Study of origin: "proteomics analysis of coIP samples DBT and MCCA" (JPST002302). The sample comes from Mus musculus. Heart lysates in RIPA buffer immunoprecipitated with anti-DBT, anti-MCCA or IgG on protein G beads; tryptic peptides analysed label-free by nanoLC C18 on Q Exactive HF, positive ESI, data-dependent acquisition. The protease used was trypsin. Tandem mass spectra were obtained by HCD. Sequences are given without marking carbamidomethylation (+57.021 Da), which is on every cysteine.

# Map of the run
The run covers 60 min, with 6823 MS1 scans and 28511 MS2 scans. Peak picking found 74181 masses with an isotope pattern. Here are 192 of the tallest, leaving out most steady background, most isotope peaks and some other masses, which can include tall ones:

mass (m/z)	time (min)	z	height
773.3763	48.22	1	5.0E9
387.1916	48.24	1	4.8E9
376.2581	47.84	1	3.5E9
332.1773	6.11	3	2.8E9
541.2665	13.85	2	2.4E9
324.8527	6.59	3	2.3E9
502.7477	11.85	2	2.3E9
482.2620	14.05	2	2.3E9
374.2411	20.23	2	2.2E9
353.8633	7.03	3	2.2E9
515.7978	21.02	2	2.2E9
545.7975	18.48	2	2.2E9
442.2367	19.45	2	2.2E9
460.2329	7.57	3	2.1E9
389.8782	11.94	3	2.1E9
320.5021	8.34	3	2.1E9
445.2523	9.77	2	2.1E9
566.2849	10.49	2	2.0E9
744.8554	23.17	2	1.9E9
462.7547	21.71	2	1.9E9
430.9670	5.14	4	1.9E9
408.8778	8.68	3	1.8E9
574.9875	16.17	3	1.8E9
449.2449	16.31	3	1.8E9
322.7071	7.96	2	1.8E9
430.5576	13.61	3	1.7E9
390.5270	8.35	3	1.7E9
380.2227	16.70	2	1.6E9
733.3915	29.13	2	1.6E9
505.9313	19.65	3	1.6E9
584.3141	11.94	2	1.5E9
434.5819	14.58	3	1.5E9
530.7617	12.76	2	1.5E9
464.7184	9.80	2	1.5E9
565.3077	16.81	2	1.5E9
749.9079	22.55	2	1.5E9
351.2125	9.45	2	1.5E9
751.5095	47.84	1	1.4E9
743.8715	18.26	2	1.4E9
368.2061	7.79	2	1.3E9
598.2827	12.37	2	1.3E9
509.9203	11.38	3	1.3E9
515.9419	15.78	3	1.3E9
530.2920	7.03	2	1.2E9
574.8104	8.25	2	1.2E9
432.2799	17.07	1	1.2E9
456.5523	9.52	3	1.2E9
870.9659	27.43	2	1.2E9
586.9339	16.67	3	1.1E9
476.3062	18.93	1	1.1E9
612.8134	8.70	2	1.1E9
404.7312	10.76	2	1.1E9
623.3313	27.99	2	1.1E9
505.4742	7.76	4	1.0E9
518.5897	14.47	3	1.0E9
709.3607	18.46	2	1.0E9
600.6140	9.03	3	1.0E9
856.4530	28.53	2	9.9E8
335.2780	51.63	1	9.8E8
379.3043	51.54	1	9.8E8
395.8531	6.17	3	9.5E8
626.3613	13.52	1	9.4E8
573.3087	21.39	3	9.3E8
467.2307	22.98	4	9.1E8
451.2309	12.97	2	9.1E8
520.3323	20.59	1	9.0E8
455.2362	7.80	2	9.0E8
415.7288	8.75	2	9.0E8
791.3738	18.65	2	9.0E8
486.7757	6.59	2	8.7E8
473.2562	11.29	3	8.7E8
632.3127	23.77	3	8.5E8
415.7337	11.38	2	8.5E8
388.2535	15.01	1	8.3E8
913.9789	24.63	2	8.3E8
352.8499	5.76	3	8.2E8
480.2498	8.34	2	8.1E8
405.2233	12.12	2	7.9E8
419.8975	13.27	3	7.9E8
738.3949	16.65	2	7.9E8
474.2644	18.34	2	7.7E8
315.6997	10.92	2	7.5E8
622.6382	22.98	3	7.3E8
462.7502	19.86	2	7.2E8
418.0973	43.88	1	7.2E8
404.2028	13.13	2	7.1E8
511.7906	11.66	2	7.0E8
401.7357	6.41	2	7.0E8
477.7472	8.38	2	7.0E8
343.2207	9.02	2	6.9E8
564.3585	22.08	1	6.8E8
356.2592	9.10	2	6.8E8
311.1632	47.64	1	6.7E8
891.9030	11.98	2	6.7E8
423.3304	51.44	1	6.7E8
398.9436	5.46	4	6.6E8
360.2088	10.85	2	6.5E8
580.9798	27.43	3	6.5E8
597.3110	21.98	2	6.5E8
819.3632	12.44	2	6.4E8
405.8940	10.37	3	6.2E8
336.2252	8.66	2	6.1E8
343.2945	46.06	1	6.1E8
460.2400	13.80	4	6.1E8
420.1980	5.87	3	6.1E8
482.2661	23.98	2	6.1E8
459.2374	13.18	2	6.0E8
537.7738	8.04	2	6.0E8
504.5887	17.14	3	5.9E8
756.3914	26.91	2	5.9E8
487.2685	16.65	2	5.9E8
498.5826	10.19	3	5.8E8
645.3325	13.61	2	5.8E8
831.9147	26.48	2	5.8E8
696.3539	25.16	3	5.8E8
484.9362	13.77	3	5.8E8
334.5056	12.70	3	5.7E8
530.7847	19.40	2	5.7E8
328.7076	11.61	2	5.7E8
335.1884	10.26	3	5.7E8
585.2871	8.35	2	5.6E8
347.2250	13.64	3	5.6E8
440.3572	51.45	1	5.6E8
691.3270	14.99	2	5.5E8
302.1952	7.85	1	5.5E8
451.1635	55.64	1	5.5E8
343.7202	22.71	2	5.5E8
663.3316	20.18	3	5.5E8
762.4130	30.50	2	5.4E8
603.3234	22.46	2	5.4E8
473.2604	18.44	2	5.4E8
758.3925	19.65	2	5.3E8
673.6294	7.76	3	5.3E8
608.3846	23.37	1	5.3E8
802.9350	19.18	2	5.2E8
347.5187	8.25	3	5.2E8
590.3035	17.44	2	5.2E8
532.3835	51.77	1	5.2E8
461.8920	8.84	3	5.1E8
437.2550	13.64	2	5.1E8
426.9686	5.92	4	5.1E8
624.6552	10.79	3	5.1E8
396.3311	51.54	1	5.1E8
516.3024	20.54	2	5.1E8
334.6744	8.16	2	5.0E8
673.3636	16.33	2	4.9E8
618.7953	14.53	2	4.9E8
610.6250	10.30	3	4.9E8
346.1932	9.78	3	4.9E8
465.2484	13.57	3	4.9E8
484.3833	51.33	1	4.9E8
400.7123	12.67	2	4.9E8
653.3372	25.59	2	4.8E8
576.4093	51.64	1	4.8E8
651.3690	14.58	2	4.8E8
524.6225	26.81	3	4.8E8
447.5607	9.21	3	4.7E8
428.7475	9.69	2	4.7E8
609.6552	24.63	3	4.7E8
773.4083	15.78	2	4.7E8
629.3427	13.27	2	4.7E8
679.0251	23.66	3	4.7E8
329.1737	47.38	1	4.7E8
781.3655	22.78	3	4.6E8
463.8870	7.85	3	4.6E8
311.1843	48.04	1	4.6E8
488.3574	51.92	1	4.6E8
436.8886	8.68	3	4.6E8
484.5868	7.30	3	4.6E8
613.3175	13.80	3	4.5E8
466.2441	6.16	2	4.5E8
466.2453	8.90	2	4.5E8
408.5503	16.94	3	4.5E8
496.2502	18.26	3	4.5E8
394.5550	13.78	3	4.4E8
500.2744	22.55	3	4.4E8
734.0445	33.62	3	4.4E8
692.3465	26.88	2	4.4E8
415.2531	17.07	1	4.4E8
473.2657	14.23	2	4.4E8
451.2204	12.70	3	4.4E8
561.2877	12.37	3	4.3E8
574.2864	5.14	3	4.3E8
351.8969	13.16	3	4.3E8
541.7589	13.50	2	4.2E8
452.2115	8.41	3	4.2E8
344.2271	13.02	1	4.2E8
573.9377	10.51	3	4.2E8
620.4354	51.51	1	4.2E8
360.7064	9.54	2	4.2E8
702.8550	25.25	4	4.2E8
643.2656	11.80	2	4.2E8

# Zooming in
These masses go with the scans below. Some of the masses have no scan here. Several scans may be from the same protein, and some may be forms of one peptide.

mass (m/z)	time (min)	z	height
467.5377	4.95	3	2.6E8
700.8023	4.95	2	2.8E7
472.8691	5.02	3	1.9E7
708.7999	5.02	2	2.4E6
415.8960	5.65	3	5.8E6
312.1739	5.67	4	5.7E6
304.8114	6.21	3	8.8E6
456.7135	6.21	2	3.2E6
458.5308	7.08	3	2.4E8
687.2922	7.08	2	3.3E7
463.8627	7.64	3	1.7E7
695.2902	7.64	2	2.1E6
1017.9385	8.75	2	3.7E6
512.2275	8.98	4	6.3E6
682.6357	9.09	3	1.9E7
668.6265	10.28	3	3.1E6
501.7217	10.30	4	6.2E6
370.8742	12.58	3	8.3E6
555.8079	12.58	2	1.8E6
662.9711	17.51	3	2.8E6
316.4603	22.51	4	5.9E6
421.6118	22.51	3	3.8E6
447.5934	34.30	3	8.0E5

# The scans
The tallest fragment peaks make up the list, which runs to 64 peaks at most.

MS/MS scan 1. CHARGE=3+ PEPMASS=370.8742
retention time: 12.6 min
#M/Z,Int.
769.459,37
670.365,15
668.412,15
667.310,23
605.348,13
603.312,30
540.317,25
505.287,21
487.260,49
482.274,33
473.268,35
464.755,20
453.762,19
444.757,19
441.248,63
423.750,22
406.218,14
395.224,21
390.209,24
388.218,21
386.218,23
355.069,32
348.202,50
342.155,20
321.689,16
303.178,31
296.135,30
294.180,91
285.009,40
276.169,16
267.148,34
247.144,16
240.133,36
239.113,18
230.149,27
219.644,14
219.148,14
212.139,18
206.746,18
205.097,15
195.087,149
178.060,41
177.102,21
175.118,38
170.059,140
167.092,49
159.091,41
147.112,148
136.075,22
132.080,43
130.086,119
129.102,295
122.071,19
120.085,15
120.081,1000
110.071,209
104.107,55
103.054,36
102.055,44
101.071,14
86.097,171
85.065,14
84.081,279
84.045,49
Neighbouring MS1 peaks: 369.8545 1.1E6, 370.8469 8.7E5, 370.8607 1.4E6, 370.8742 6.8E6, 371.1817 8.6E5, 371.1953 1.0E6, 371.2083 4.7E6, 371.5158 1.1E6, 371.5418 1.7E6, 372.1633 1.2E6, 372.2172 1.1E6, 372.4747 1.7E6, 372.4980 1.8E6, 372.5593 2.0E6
Proposed peptide: FGHTKVFFK
Certainty: 0.99
Protein: Myosin-6 (Myh6, Q02566) (or a close relative)
Fragment ions:
147.112: y1 +K
294.180: y2 +F
441.248: y3 +F
540.317: y4 +V
668.412: y5 +K
769.459: y6 +T
453.762: y7++ +H
482.274: y8++ +G
205.097: b2 +FG
342.155: b3 +H
670.365: b6 +TKV
129.102: y1-H2O
130.086: y1-NH3
276.169: y2-H2O
444.757: y7-H2O++
473.268: y8-H2O++
177.102: a2
167.092: internal GH-CO
195.087: internal GH
212.139: internal TK-H2O
219.148: internal VF-CO
230.149: internal TK
239.113: internal HT
247.144: internal VF
296.135: internal GHT
84.081: Imm-K-NH3
110.071: Imm-H
120.081: Imm-F

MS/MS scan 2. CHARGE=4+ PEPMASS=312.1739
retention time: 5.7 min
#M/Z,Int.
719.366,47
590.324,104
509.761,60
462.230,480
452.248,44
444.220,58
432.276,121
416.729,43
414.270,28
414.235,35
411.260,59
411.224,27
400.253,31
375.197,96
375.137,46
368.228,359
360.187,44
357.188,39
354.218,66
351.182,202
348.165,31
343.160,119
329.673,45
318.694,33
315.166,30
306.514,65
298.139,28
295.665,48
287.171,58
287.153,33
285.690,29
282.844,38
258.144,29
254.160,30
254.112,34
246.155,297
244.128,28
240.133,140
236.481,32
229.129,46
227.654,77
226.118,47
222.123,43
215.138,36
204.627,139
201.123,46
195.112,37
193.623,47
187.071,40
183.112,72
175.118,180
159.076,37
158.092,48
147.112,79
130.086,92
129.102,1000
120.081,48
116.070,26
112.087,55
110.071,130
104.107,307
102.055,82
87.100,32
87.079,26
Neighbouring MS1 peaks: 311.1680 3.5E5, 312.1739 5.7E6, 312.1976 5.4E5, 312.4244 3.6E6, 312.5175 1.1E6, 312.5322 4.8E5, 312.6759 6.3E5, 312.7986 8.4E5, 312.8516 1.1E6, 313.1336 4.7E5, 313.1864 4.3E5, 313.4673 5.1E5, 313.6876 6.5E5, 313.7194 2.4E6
Proposed peptide: VKDALEKSEAR
Certainty: 0.99
Protein: Myosin-6 (Myh6, Q02566) (or a close relative)
Fragment ions:
175.118: y1 +R
246.155: y2 +A
375.197: y3 +E
462.230: y4 +S
590.324: y5 +K
295.665: y5++
719.366: y6 +E
360.187: y6++
416.729: y7++ +L
452.248: y8++ +A
509.761: y9++ +D
414.235: b4
158.092: y1-NH3
229.129: y2-NH3
357.188: y3-H2O
444.220: y4-H2O
287.153: y5-NH3++
351.182: y6-H2O++
315.166: internal KDA
102.055: Imm-E
112.087: Imm-R-NH3

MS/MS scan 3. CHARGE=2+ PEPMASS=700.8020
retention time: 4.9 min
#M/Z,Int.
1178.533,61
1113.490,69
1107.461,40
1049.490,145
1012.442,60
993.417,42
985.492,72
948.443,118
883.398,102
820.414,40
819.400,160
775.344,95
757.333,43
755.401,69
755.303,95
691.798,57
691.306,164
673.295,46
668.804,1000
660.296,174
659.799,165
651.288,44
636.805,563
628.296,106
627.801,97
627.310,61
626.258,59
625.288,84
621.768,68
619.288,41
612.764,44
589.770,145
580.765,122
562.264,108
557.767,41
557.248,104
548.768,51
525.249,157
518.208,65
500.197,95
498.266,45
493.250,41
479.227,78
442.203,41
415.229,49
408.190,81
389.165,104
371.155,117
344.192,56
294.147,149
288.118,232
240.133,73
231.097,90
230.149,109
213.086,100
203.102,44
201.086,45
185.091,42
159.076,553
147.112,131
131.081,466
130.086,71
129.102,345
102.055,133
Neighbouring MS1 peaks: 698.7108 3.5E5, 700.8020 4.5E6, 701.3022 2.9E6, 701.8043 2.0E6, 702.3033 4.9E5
Proposed peptide: SAETEKEM(ox)ANM(ox)K
Certainty: 0.99
Protein: Myosin-6 (Myh6, Q02566) (or a close relative)
Fragment ions:
147.112: y1 +K
294.147: y2 +M(ox)
408.190: y3 +N
479.227: y4 +A
626.258: y5 +M(ox)
755.303: y6 +E
883.398: y7 +K
442.203: y7++
1012.442: y8 +E
1113.490: y9 +T
557.248: y9++
621.768: y10++ +E
159.076: b2 +SA
288.118: b3 +E
389.165: b4 +T
518.208: b5 +E
775.344: b7 +KE
993.417: b9 +M(ox)A
1107.461: b10 +N
129.102: y1-H2O
130.086: y1-NH3
230.149: y2-CH4SO
344.192: y3-CH4SO
415.229: y4-CH4SO
562.264: y5-CH4SO
691.306: y6-CH4SO
819.400: y7-CH4SO
948.443: y8-CH4SO
1049.490: y9-CH4SO
525.249: y9-CH4SO++
1178.533: y10-CH4SO
589.770: y10-CH4SO++
612.764: y10-H2O++
371.155: b4-H2O
500.197: b5-H2O
628.296: b6-H2O
757.333: b7-H2O
131.081: a2
668.804: precursor-CH4SO++
691.798: precursor-H2O++
102.055: Imm-E

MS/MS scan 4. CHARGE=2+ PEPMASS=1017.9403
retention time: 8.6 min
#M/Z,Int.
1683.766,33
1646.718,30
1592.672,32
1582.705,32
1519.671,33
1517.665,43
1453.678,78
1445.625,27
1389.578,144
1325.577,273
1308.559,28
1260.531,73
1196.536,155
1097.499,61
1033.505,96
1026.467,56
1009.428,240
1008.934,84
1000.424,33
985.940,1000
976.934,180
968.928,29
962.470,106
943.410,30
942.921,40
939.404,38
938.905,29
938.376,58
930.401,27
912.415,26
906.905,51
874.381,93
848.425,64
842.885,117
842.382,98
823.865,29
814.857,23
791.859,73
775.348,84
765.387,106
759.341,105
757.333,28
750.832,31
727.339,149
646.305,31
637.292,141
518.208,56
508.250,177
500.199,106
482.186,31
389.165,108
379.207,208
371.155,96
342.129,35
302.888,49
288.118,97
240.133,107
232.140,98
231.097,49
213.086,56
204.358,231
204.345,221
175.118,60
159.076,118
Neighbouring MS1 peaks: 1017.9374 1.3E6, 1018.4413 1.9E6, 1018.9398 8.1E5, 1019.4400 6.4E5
Compared with scan 3, this peptide measures about 634.28 Da heavier. Recurring here: that scan's b2, b3, b4, b5 and b7. Moved by the same mass, divided by the ion's charge: that scan's y5 to 1260.531 (y10 here), y6 to 1389.578 (y11 here), y7 to 1517.665 (y12 here), y7++ to 759.341 (y12++ here), y8 to 1646.718 (y13 here).
Proposed peptide: SAETEKEM(diox)ANM(ox)KEEFGR
Certainty: 0.90
Protein: Myosin-6 (Myh6, Q02566)
Fragment ions:
175.118: y1 +R
232.140: y2 +G
379.207: y3 +F
508.250: y4 +E
637.292: y5 +E
765.387: y6 +K
912.415: y7 +M(ox)
1026.467: y8 +N
1097.499: y9 +A
1260.531: y10 +M(diox)
1389.578: y11 +E
1517.665: y12 +K
759.341: y12++
1646.718: y13 +E
823.865: y13++
874.381: y14++ +T
938.905: y15++ +E
159.076: b2 +SA
288.118: b3 +E
389.165: b4 +T
518.208: b5 +E
646.305: b6 +K
775.348: b7 +E
938.376: b8 +M(diox)
1009.428: b9 +A
848.425: y7-CH4SO
962.470: y8-CH4SO
1033.505: y9-CH4SO
1196.536: y10-CH4SO
1325.577: y11-CH4SO
1453.678: y12-CH4SO
727.339: y12-CH4SO++
750.832: y12-NH3++
1582.705: y13-CH4SO
791.859: y13-CH4SO++
814.857: y13-H2O++
1683.766: y14-CH4SO
842.382: y14-CH4SO++
906.905: y15-CH4SO++
930.401: y15-NH3++
371.155: b4-H2O
500.199: b5-H2O
757.333: b7-H2O
1592.672: b14-CH4SO
985.940: precursor-CH4SO++
1008.934: precursor-H2O++
213.086: internal ET-H2O
231.097: internal ET
842.885: y14-CH4SO++ isotope
939.404: y15++ isotope

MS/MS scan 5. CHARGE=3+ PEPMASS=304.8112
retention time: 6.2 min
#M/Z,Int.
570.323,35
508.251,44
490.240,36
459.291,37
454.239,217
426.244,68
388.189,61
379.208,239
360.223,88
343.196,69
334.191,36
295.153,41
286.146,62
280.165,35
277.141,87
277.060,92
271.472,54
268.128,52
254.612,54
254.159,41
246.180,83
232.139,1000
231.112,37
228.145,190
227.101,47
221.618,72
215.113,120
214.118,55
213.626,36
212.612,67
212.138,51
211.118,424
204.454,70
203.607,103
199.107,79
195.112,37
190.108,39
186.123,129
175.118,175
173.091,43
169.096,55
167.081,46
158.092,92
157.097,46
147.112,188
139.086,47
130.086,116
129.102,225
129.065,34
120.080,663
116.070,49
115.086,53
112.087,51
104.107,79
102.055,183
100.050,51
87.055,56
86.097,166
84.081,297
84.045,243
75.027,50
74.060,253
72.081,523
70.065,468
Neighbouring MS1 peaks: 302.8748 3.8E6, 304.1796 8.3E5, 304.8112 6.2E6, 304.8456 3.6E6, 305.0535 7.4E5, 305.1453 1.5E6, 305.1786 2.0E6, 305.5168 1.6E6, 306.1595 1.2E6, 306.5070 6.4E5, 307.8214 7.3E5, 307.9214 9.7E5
Compared with scan 4, the neutral mass is about 1122.45 Da lighter. Shared peaks include that scan's y1, y2, y3 and y4.
Proposed peptide: M(ox)KEEFGR
Certainty: 0.95
Protein: Myosin-6 (Myh6, Q02566) (or a close relative)
Fragment ions:
175.118: y1 +R
232.139: y2 +G
379.208: y3 +F
190.108: y3++
508.251: y4 +E
158.092: y1-NH3
215.113: y2-NH3
490.240: y4-H2O
212.138: b2-CH4SO
84.045: Imm-E-H2O
84.081: Imm-K-NH3
102.055: Imm-E
112.087: Imm-R-NH3
120.080: Imm-F

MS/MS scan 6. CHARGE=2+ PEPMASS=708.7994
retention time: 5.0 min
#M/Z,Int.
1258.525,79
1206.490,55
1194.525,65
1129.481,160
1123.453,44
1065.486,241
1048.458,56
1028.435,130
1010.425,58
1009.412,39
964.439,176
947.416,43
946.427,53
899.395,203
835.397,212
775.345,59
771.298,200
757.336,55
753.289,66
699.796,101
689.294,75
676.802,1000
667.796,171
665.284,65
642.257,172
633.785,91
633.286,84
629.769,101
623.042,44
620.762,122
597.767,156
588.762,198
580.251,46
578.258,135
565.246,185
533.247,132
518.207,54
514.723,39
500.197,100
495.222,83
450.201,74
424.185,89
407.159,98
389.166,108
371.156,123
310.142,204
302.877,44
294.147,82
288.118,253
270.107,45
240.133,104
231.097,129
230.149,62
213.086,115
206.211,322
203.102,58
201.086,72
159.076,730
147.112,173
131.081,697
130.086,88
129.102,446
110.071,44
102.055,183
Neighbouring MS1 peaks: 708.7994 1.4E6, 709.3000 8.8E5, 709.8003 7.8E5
Compared with scan 3, this peptide measures about 15.99 Da heavier. Recurring here: that scan's b2, b3, b4, b5, b7, y1 and y2. Moved by the same mass: scan 3's b9 to 1009.412, b10 to 1123.453, y5 to 642.257, y6 to 771.298, y7 to 899.395.
Proposed peptide: SAETEKEM(diox)ANM(ox)K
Certainty: 0.85
Protein: Myosin-6 (Myh6, Q02566) (or a close relative)
Fragment ions:
147.112: y1 +K
294.147: y2 +M(ox)
642.257: y5 +M(diox)AN
771.298: y6 +E
899.395: y7 +K
450.201: y7++
1028.435: y8 +E
514.723: y8++
1129.481: y9 +T
565.246: y9++
1258.525: y10 +E
629.769: y10++
665.284: y11++ +A
159.076: b2 +SA
288.118: b3 +E
389.166: b4 +T
518.207: b5 +E
775.345: b7 +KE
1009.412: b9 +M(diox)A
1123.453: b10 +N
129.102: y1-H2O
130.086: y1-NH3
230.149: y2-CH4SO
578.258: y5-CH4SO
753.289: y6-H2O
835.397: y7-CH4SO
964.439: y8-CH4SO
1010.425: y8-H2O
1065.486: y9-CH4SO
533.247: y9-CH4SO++
1194.525: y10-CH4SO
597.767: y10-CH4SO++
620.762: y10-H2O++
633.286: y11-CH4SO++
270.107: b3-H2O
371.156: b4-H2O
500.197: b5-H2O
757.336: b7-H2O
1206.490: b11-CH4SO
131.081: a2
676.802: precursor-CH4SO++
699.796: precursor-H2O++
201.086: internal AE
203.102: internal ET-CO
213.086: internal ET-H2O
231.097: internal ET
102.055: Imm-E
633.785: y11-CH4SO++ isotope

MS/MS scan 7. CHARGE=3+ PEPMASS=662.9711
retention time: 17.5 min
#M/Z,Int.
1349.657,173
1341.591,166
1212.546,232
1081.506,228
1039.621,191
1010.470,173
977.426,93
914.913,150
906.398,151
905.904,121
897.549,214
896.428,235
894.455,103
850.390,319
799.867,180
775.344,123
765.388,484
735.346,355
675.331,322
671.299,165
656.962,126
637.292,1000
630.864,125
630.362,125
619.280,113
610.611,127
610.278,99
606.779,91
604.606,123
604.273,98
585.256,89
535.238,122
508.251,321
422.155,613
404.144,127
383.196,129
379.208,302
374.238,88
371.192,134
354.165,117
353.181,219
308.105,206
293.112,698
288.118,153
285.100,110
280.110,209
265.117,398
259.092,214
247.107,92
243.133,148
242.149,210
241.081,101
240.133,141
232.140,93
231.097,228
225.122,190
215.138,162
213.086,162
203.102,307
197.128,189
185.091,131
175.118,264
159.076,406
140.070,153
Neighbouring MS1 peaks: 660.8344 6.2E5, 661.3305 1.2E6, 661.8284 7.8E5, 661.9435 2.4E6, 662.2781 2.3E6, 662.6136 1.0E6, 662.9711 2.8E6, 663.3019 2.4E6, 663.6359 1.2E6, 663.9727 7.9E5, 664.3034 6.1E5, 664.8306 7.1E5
Compared with scan 4, the neutral mass is about 47.97 Da lighter. The peaks in common include scan 4's b3, b7, y1, y2, y3, y4, y5 and y6. Moved by the same mass, divided by the ion's charge: that scan's y10 to 1212.546, y11 to 1341.591, y12++ to 735.346, y13++ to 799.867, y14++ to 850.390.
Proposed peptide: SAETEKEMANMKEEFGR
Certainty: 0.90
Protein: Myosin-6 (Myh6, Q02566)
Fragment ions:
175.118: y1 +R
232.140: y2 +G
379.208: y3 +F
508.251: y4 +E
637.292: y5 +E
765.388: y6 +K
383.196: y6++
896.428: y7 +M
1010.470: y8 +N
1081.506: y9 +A
1212.546: y10 +M
606.779: y10++
1341.591: y11 +E
671.299: y11++
735.346: y12++ +K
799.867: y13++ +E
850.390: y14++ +T
914.913: y15++ +E
610.278: y15+++
159.076: b2 +SA
288.118: b3 +E
775.344: b7
977.426: b9 +MA
619.280: y5-H2O
905.904: y15-H2O++
656.962: precursor-H2O+++
203.102: internal ET-CO
213.086: internal ET-H2O
231.097: internal ET
241.081: internal EE-H2O
259.092: internal EE
610.611: y15+++ isotope
906.398: y15-H2O++ isotope

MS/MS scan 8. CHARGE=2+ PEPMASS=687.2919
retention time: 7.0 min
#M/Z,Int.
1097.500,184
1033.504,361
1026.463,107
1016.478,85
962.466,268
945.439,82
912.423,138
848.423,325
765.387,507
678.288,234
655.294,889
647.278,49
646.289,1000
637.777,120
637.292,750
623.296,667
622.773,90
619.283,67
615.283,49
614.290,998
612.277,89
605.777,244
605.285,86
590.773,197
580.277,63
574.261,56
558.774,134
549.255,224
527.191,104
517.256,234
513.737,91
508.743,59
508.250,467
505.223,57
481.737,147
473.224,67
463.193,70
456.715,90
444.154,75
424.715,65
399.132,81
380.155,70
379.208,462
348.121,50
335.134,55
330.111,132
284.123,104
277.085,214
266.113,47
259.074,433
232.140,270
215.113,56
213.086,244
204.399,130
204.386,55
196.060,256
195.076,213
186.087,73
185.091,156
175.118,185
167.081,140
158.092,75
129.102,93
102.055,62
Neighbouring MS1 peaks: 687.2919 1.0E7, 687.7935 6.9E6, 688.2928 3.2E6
Relative to scan 5, this peptide measures about 461.16 Da heavier. The peaks in common include scan 5's y1, y2, y3 and y4.
Proposed peptide: EM(ox)ANM(ox)KEEFGR
Certainty: 0.99
Protein: Myosin-6 (Myh6, Q02566)
Fragment ions:
175.118: y1 +R
232.140: y2 +G
379.208: y3 +F
508.250: y4 +E
637.292: y5 +E
765.387: y6 +K
912.423: y7 +M(ox)
456.715: y7++
1026.463: y8 +N
513.737: y8++
1097.500: y9 +A
549.255: y9++
622.773: y10++ +M(ox)
277.085: b2 +EM(ox)
348.121: b3 +A
158.092: y1-NH3
215.113: y2-NH3
619.283: y5-H2O
848.423: y7-CH4SO
424.715: y7-CH4SO++
962.466: y8-CH4SO
481.737: y8-CH4SO++
505.223: y8-NH3++
1033.504: y9-CH4SO
517.256: y9-CH4SO++
590.773: y10-CH4SO++
213.086: b2-CH4SO
259.074: b2-H2O
284.123: b3-CH4SO
330.111: b3-H2O
444.154: b4-H2O
102.055: a1
655.294: precursor-CH4SO++
678.288: precursor-H2O++

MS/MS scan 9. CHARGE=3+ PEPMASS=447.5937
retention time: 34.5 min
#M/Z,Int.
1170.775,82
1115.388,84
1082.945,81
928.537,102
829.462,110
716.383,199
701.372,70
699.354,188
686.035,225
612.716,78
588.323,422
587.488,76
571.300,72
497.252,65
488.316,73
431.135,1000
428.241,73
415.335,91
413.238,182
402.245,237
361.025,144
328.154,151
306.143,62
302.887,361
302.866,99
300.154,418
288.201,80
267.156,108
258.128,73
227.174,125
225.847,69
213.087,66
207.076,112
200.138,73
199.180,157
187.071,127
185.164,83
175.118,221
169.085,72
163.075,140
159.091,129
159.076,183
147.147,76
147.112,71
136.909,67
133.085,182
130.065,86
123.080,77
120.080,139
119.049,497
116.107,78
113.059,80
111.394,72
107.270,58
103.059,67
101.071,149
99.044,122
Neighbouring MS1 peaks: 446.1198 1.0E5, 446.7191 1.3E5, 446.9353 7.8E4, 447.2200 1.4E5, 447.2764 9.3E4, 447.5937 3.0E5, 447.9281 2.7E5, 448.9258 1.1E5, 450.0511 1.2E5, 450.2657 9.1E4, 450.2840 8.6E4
Proposed peptide: DALLVIQWNIR
Certainty: 0.99
Protein: Myosin-6 (Myh6, Q02566)
Fragment ions:
175.118: y1 +R
288.201: y2 +I
402.245: y3 +N
588.323: y4 +W
716.383: y5 +Q
829.462: y6 +I
928.537: y7 +V
187.071: b2 +DA
300.154: b3 +L
413.238: b4 +L
571.300: y4-NH3
699.354: y5-NH3
159.076: a2
101.071: Imm-Q
159.091: Imm-W

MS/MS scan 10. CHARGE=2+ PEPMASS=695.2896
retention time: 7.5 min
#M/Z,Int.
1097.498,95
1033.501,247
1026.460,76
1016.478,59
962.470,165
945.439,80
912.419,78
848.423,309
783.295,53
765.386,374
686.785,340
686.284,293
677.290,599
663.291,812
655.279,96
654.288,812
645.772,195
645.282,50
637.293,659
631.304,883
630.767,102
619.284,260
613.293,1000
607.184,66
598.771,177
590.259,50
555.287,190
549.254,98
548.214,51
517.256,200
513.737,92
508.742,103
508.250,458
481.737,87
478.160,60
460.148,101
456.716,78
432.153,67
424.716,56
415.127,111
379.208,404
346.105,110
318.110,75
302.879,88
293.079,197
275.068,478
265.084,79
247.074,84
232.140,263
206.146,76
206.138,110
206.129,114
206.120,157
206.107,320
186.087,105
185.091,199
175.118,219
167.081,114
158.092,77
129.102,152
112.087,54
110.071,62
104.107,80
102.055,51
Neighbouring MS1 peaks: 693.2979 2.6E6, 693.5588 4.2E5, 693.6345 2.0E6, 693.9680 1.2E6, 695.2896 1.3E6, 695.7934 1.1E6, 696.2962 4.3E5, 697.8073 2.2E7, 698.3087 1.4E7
Against scan 8, the neutral mass is about 16.00 Da heavier. The peaks in common include scan 8's y5, y6, y7, y7++, y8, y8++, y9 and y9++. Moved by the same mass, divided by the ion's charge: scan 8's b2 to 293.079, y10++ to 630.767.
Proposed peptide: EM(diox)ANM(ox)KEEFGR
Certainty: 0.90
Protein: Myosin-6 (Myh6, Q02566)
Fragment ions:
175.118: y1 +R
232.140: y2 +G
379.208: y3 +F
508.250: y4 +E
637.293: y5 +E
765.386: y6 +K
912.419: y7 +M(ox)
456.716: y7++
1026.460: y8 +N
513.737: y8++
1097.498: y9 +A
549.254: y9++
630.767: y10++ +M(diox)
293.079: b2 +EM(diox)
478.160: b4 +AN
158.092: y1-NH3
619.284: y5-H2O
848.423: y7-CH4SO
424.716: y7-CH4SO++
962.470: y8-CH4SO
481.737: y8-CH4SO++
1033.501: y9-CH4SO
517.256: y9-CH4SO++
598.771: y10-CH4SO++
275.068: b2-H2O
346.105: b3-H2O
460.148: b4-H2O
607.184: b5-H2O
102.055: a1
265.084: a2
663.291: precursor-CH4SO++
686.284: precursor-H2O++
112.087: Imm-R-NH3
686.785: precursor-H2O++ isotope

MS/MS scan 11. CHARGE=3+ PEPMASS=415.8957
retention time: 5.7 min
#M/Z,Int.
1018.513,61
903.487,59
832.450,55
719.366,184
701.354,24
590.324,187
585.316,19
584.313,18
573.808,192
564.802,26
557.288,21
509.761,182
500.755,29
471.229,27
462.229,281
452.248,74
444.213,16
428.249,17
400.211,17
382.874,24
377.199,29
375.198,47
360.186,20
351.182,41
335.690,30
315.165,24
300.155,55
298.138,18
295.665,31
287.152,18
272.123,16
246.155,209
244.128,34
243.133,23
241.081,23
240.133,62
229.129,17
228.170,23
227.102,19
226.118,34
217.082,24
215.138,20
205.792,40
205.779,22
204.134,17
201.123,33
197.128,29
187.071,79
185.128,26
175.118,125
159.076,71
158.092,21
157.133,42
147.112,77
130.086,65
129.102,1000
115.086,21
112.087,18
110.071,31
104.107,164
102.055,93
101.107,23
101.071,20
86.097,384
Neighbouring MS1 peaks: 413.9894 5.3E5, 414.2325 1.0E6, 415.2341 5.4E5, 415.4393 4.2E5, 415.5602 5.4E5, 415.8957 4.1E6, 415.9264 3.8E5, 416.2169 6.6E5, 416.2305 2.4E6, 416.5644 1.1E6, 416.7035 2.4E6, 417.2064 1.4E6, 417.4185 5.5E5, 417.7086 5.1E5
The same neutral mass as scan 2, at another charge and at about the same time. Shared peaks include scan 2's y3, y4, y5, y5++, y6, y6++, y8++ and y9++.
Proposed peptide: VKDALEKSEAR
Certainty: 0.99
Protein: Myosin-6 (Myh6, Q02566) (or a close relative)
Fragment ions:
175.118: y1 +R
246.155: y2 +A
375.198: y3 +E
462.229: y4 +S
590.324: y5 +K
295.665: y5++
719.366: y6 +E
360.186: y6++
832.450: y7 +L
903.487: y8 +A
452.248: y8++
1018.513: y9 +D
509.761: y9++
573.808: y10++ +K
382.874: y10+++
228.170: b2 +VK
158.092: y1-NH3
229.129: y2-NH3
287.152: y5-NH3++
701.354: y6-H2O
351.182: y6-H2O++
500.755: y9-H2O++
564.802: y10-H2O++
157.133: internal AL-CO
159.076: internal DA-CO
185.128: internal AL
187.071: internal DA
215.138: internal LE-CO
217.082: internal SE
243.133: internal LE
244.128: internal KD
300.155: internal DAL
315.165: internal KDA
428.249: internal KDAL
86.097: Imm-L/I
101.107: Imm-K
102.055: Imm-E
112.087: Imm-R-NH3

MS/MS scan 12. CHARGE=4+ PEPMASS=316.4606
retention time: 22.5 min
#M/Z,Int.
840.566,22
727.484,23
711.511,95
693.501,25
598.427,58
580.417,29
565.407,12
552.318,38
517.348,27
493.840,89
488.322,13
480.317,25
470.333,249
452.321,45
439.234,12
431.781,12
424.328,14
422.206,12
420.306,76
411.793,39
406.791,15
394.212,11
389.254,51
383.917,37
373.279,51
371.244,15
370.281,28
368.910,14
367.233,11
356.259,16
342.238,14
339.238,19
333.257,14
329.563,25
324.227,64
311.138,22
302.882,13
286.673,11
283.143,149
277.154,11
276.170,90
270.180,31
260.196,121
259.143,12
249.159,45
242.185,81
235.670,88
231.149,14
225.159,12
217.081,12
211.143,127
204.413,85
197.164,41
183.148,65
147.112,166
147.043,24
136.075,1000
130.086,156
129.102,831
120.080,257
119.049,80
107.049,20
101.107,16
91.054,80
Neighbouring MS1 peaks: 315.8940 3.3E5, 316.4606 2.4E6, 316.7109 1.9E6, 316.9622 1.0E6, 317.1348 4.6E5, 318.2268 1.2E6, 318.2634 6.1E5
Proposed peptide: LYFKIKPLLK
Certainty: 0.99
Protein: Myosin-6 (Myh6, Q02566) (or a close relative)
Fragment ions:
147.112: y1 +K
260.196: y2 +L
373.279: y3 +L
470.333: y4 +P
235.670: y4++
598.427: y5 +K
711.511: y6 +I
356.259: y6++
420.306: y7++ +K
493.840: y8++ +F
329.563: y8+++
383.917: y9+++ +Y
277.154: b2 +LY
552.318: b4 +FK
129.102: y1-H2O
130.086: y1-NH3
242.185: y2-H2O
452.321: y4-H2O
411.793: y7-NH3++
259.143: b2-H2O
249.159: a2
183.148: internal PL-CO
211.143: internal PL
276.170: internal FK
283.143: internal YF-CO
311.138: internal YF
324.227: internal PLL
339.238: internal IKP
370.281: internal KIK
389.254: internal FKI
439.234: internal YFK
517.348: internal FKIK
101.107: Imm-K
120.080: Imm-F
136.075: Imm-Y

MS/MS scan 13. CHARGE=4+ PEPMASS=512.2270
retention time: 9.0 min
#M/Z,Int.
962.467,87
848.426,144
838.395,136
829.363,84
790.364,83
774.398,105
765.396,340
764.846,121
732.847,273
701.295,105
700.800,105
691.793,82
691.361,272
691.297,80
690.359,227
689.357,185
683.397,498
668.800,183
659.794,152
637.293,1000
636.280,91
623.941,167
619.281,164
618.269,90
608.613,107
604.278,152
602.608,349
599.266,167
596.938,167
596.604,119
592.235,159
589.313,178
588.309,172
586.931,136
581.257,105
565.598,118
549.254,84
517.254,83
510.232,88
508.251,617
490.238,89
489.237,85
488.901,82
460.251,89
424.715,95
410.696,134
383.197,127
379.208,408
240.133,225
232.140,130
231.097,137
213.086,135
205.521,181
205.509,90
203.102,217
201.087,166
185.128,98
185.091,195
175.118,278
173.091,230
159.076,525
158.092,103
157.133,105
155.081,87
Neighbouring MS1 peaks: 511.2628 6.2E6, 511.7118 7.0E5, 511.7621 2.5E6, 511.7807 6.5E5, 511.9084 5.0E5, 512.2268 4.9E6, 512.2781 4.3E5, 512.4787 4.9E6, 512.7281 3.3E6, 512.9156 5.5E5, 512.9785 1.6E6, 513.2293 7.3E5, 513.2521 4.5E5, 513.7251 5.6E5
Proposed peptide: no reliable match

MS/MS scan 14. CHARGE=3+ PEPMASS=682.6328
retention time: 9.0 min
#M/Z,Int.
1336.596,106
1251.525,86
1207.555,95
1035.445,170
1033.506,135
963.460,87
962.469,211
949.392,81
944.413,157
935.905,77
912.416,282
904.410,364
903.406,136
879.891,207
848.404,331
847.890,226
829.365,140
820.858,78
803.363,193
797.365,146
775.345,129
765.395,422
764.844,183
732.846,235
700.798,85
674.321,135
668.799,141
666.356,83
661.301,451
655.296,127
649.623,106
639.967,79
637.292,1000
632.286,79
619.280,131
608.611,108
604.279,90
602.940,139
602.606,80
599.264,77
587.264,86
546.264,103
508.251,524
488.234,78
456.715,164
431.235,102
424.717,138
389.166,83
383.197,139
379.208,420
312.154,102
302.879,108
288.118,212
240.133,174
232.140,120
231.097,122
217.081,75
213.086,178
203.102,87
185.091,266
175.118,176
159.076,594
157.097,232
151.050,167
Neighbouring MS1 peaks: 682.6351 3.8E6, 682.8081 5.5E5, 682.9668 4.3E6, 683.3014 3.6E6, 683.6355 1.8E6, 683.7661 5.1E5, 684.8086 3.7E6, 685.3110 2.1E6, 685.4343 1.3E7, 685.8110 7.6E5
Proposed peptide: no reliable match

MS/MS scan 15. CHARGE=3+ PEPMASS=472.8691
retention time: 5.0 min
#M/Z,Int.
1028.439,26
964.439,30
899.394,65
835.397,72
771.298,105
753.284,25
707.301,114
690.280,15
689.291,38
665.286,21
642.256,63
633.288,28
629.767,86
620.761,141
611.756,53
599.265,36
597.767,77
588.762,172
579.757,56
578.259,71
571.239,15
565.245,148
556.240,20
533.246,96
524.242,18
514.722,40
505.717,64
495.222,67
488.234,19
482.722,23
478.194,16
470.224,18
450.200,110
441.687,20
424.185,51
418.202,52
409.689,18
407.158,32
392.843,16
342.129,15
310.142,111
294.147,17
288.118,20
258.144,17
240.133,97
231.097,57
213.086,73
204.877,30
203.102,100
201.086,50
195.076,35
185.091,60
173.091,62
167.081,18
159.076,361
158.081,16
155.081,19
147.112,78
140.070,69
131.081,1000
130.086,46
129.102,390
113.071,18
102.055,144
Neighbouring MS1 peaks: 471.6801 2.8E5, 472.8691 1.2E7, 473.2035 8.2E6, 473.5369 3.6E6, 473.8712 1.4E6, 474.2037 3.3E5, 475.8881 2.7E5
Same neutral mass as scan 6, in a different charge state and at about the same time. A modification may sit on another residue here, which would move the fragments between the two sites. Shared peaks include that scan's y6, y7, y7++, y8, y8++, y9++, y10++ and y11++.
Proposed peptide: SAETEKEM(ox)ANM(diox)K
Certainty: 0.90
Protein: Myosin-6 (Myh6, Q02566) (or a close relative)
Fragment ions:
147.112: y1 +K
310.142: y2 +M(diox)
424.185: y3 +N
495.222: y4 +A
642.256: y5 +M(ox)
771.298: y6 +E
899.394: y7 +K
450.200: y7++
1028.439: y8 +E
514.722: y8++
565.245: y9++ +T
629.767: y10++ +E
665.286: y11++ +A
159.076: b2 +SA
288.118: b3 +E
129.102: y1-H2O
130.086: y1-NH3
407.158: y3-NH3
478.194: y4-NH3
578.259: y5-CH4SO
707.301: y6-CH4SO
753.284: y6-H2O
835.397: y7-CH4SO
418.202: y7-CH4SO++
441.687: y7-NH3++
964.439: y8-CH4SO
482.722: y8-CH4SO++
505.717: y8-H2O++
533.246: y9-CH4SO++
556.240: y9-H2O++
597.767: y10-CH4SO++
620.761: y10-H2O++
633.288: y11-CH4SO++
131.081: a2
173.091: internal AE-CO
201.086: internal AE
203.102: internal ET-CO
213.086: internal ET-H2O
231.097: internal ET
240.133: internal EK-H2O
258.144: internal EK
488.234: internal ETEK
102.055: Imm-E

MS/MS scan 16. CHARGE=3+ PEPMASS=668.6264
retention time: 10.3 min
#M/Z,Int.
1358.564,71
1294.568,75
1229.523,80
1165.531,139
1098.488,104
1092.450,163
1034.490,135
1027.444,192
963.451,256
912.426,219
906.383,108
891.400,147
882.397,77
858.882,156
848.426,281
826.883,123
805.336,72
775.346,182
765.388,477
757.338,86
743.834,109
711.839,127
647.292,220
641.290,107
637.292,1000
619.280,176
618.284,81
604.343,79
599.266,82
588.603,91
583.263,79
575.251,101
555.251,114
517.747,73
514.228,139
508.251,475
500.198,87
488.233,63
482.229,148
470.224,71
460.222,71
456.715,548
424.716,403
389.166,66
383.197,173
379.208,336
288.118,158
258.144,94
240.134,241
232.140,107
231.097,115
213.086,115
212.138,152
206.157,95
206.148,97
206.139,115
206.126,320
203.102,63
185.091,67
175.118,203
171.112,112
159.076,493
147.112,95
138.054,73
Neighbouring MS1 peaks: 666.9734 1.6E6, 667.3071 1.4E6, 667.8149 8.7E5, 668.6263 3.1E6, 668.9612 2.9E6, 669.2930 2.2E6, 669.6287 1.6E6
Compared with scan 7, this peptide measures about 16.97 Da heavier. The peaks in common include scan 7's b7, y1, y2, y3, y4, y5, y6 and y6++. Shifted by that mass, divided by the ion's charge: scan 7's y8 to 1027.444, y9 to 1098.488, y10 to 1229.523, y11 to 1358.564, y12++ to 743.834.
Proposed peptide: SAETEKEMAN(deam)M(ox)KEEFGR
Certainty: 0.99
Protein: Myosin-6 (Myh6, Q02566)
Fragment ions:
175.118: y1 +R
232.140: y2 +G
379.208: y3 +F
508.251: y4 +E
637.292: y5 +E
765.388: y6 +K
383.197: y6++
912.426: y7 +M(ox)
456.715: y7++
1027.444: y8 +N(deam)
514.228: y8++
1098.488: y9 +A
1229.523: y10 +M
1358.564: y11 +E
743.834: y12++ +K
858.882: y14++ +TE
159.076: b2 +SA
288.118: b3 +E
389.166: b4 +T
775.346: b7 +EKE
906.383: b8 +M
1092.450: b10 +AN(deam)
619.280: y5-H2O
848.426: y7-CH4SO
424.716: y7-CH4SO++
963.451: y8-CH4SO
482.229: y8-CH4SO++
1034.490: y9-CH4SO
1165.531: y10-CH4SO
1294.568: y11-CH4SO
711.839: y12-CH4SO++
826.883: y14-CH4SO++
500.198: b5-H2O
757.338: b7-H2O
647.292: precursor-CH4SO+++
203.102: internal ET-CO
213.086: internal ET-H2O
231.097: internal ET
240.134: internal EK-H2O
258.144: internal EK
460.222: internal KEMA
488.233: internal ETEK

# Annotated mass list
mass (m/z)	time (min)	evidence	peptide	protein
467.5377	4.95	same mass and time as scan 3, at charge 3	SAETEKEM(ox)ANM(ox)K	Myh6 (or a close relative)
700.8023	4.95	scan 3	SAETEKEM(ox)ANM(ox)K	Myh6 (or a close relative)
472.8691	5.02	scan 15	SAETEKEM(ox)ANM(diox)K	Myh6 (or a close relative)
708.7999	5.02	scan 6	SAETEKEM(diox)ANM(ox)K	Myh6 (or a close relative)
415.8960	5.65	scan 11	VKDALEKSEAR	Myh6 (or a close relative)
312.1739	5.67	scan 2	VKDALEKSEAR	Myh6 (or a close relative)
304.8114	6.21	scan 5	M(ox)KEEFGR	Myh6 (or a close relative)
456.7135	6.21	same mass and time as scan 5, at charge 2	M(ox)KEEFGR	Myh6 (or a close relative)
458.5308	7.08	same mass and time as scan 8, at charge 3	EM(ox)ANM(ox)KEEFGR	Myh6
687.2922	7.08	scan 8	EM(ox)ANM(ox)KEEFGR	Myh6
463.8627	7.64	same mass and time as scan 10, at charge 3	EM(diox)ANM(ox)KEEFGR	Myh6
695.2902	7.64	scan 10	EM(diox)ANM(ox)KEEFGR	Myh6
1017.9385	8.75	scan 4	SAETEKEM(diox)ANM(ox)KEEFGR	Myh6
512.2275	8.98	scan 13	unassigned	-
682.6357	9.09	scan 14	unassigned	-
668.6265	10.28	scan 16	SAETEKEMAN(deam)M(ox)KEEFGR	Myh6
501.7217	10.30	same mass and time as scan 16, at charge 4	SAETEKEMAN(deam)M(ox)KEEFGR	Myh6
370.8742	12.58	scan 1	FGHTKVFFK	Myh6 (or a close relative)
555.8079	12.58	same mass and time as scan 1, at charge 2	FGHTKVFFK	Myh6 (or a close relative)
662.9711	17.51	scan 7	SAETEKEMANMKEEFGR	Myh6
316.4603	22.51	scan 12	LYFKIKPLLK	Myh6 (or a close relative)
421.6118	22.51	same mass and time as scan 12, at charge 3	LYFKIKPLLK	Myh6 (or a close relative)
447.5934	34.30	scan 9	DALLVIQWNIR	Myh6

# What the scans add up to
- Scans 1, 2, 3, 4, 5, 6, 7, 8, 9, 10, 11, 12, 15 and 16: 8 peptides of Myosin-6 (Myh6, Q02566). These scans cover residues 760-768, 811-821 and 834-871 of its 1938 residues. 5 of the peptides could also come from a close relative.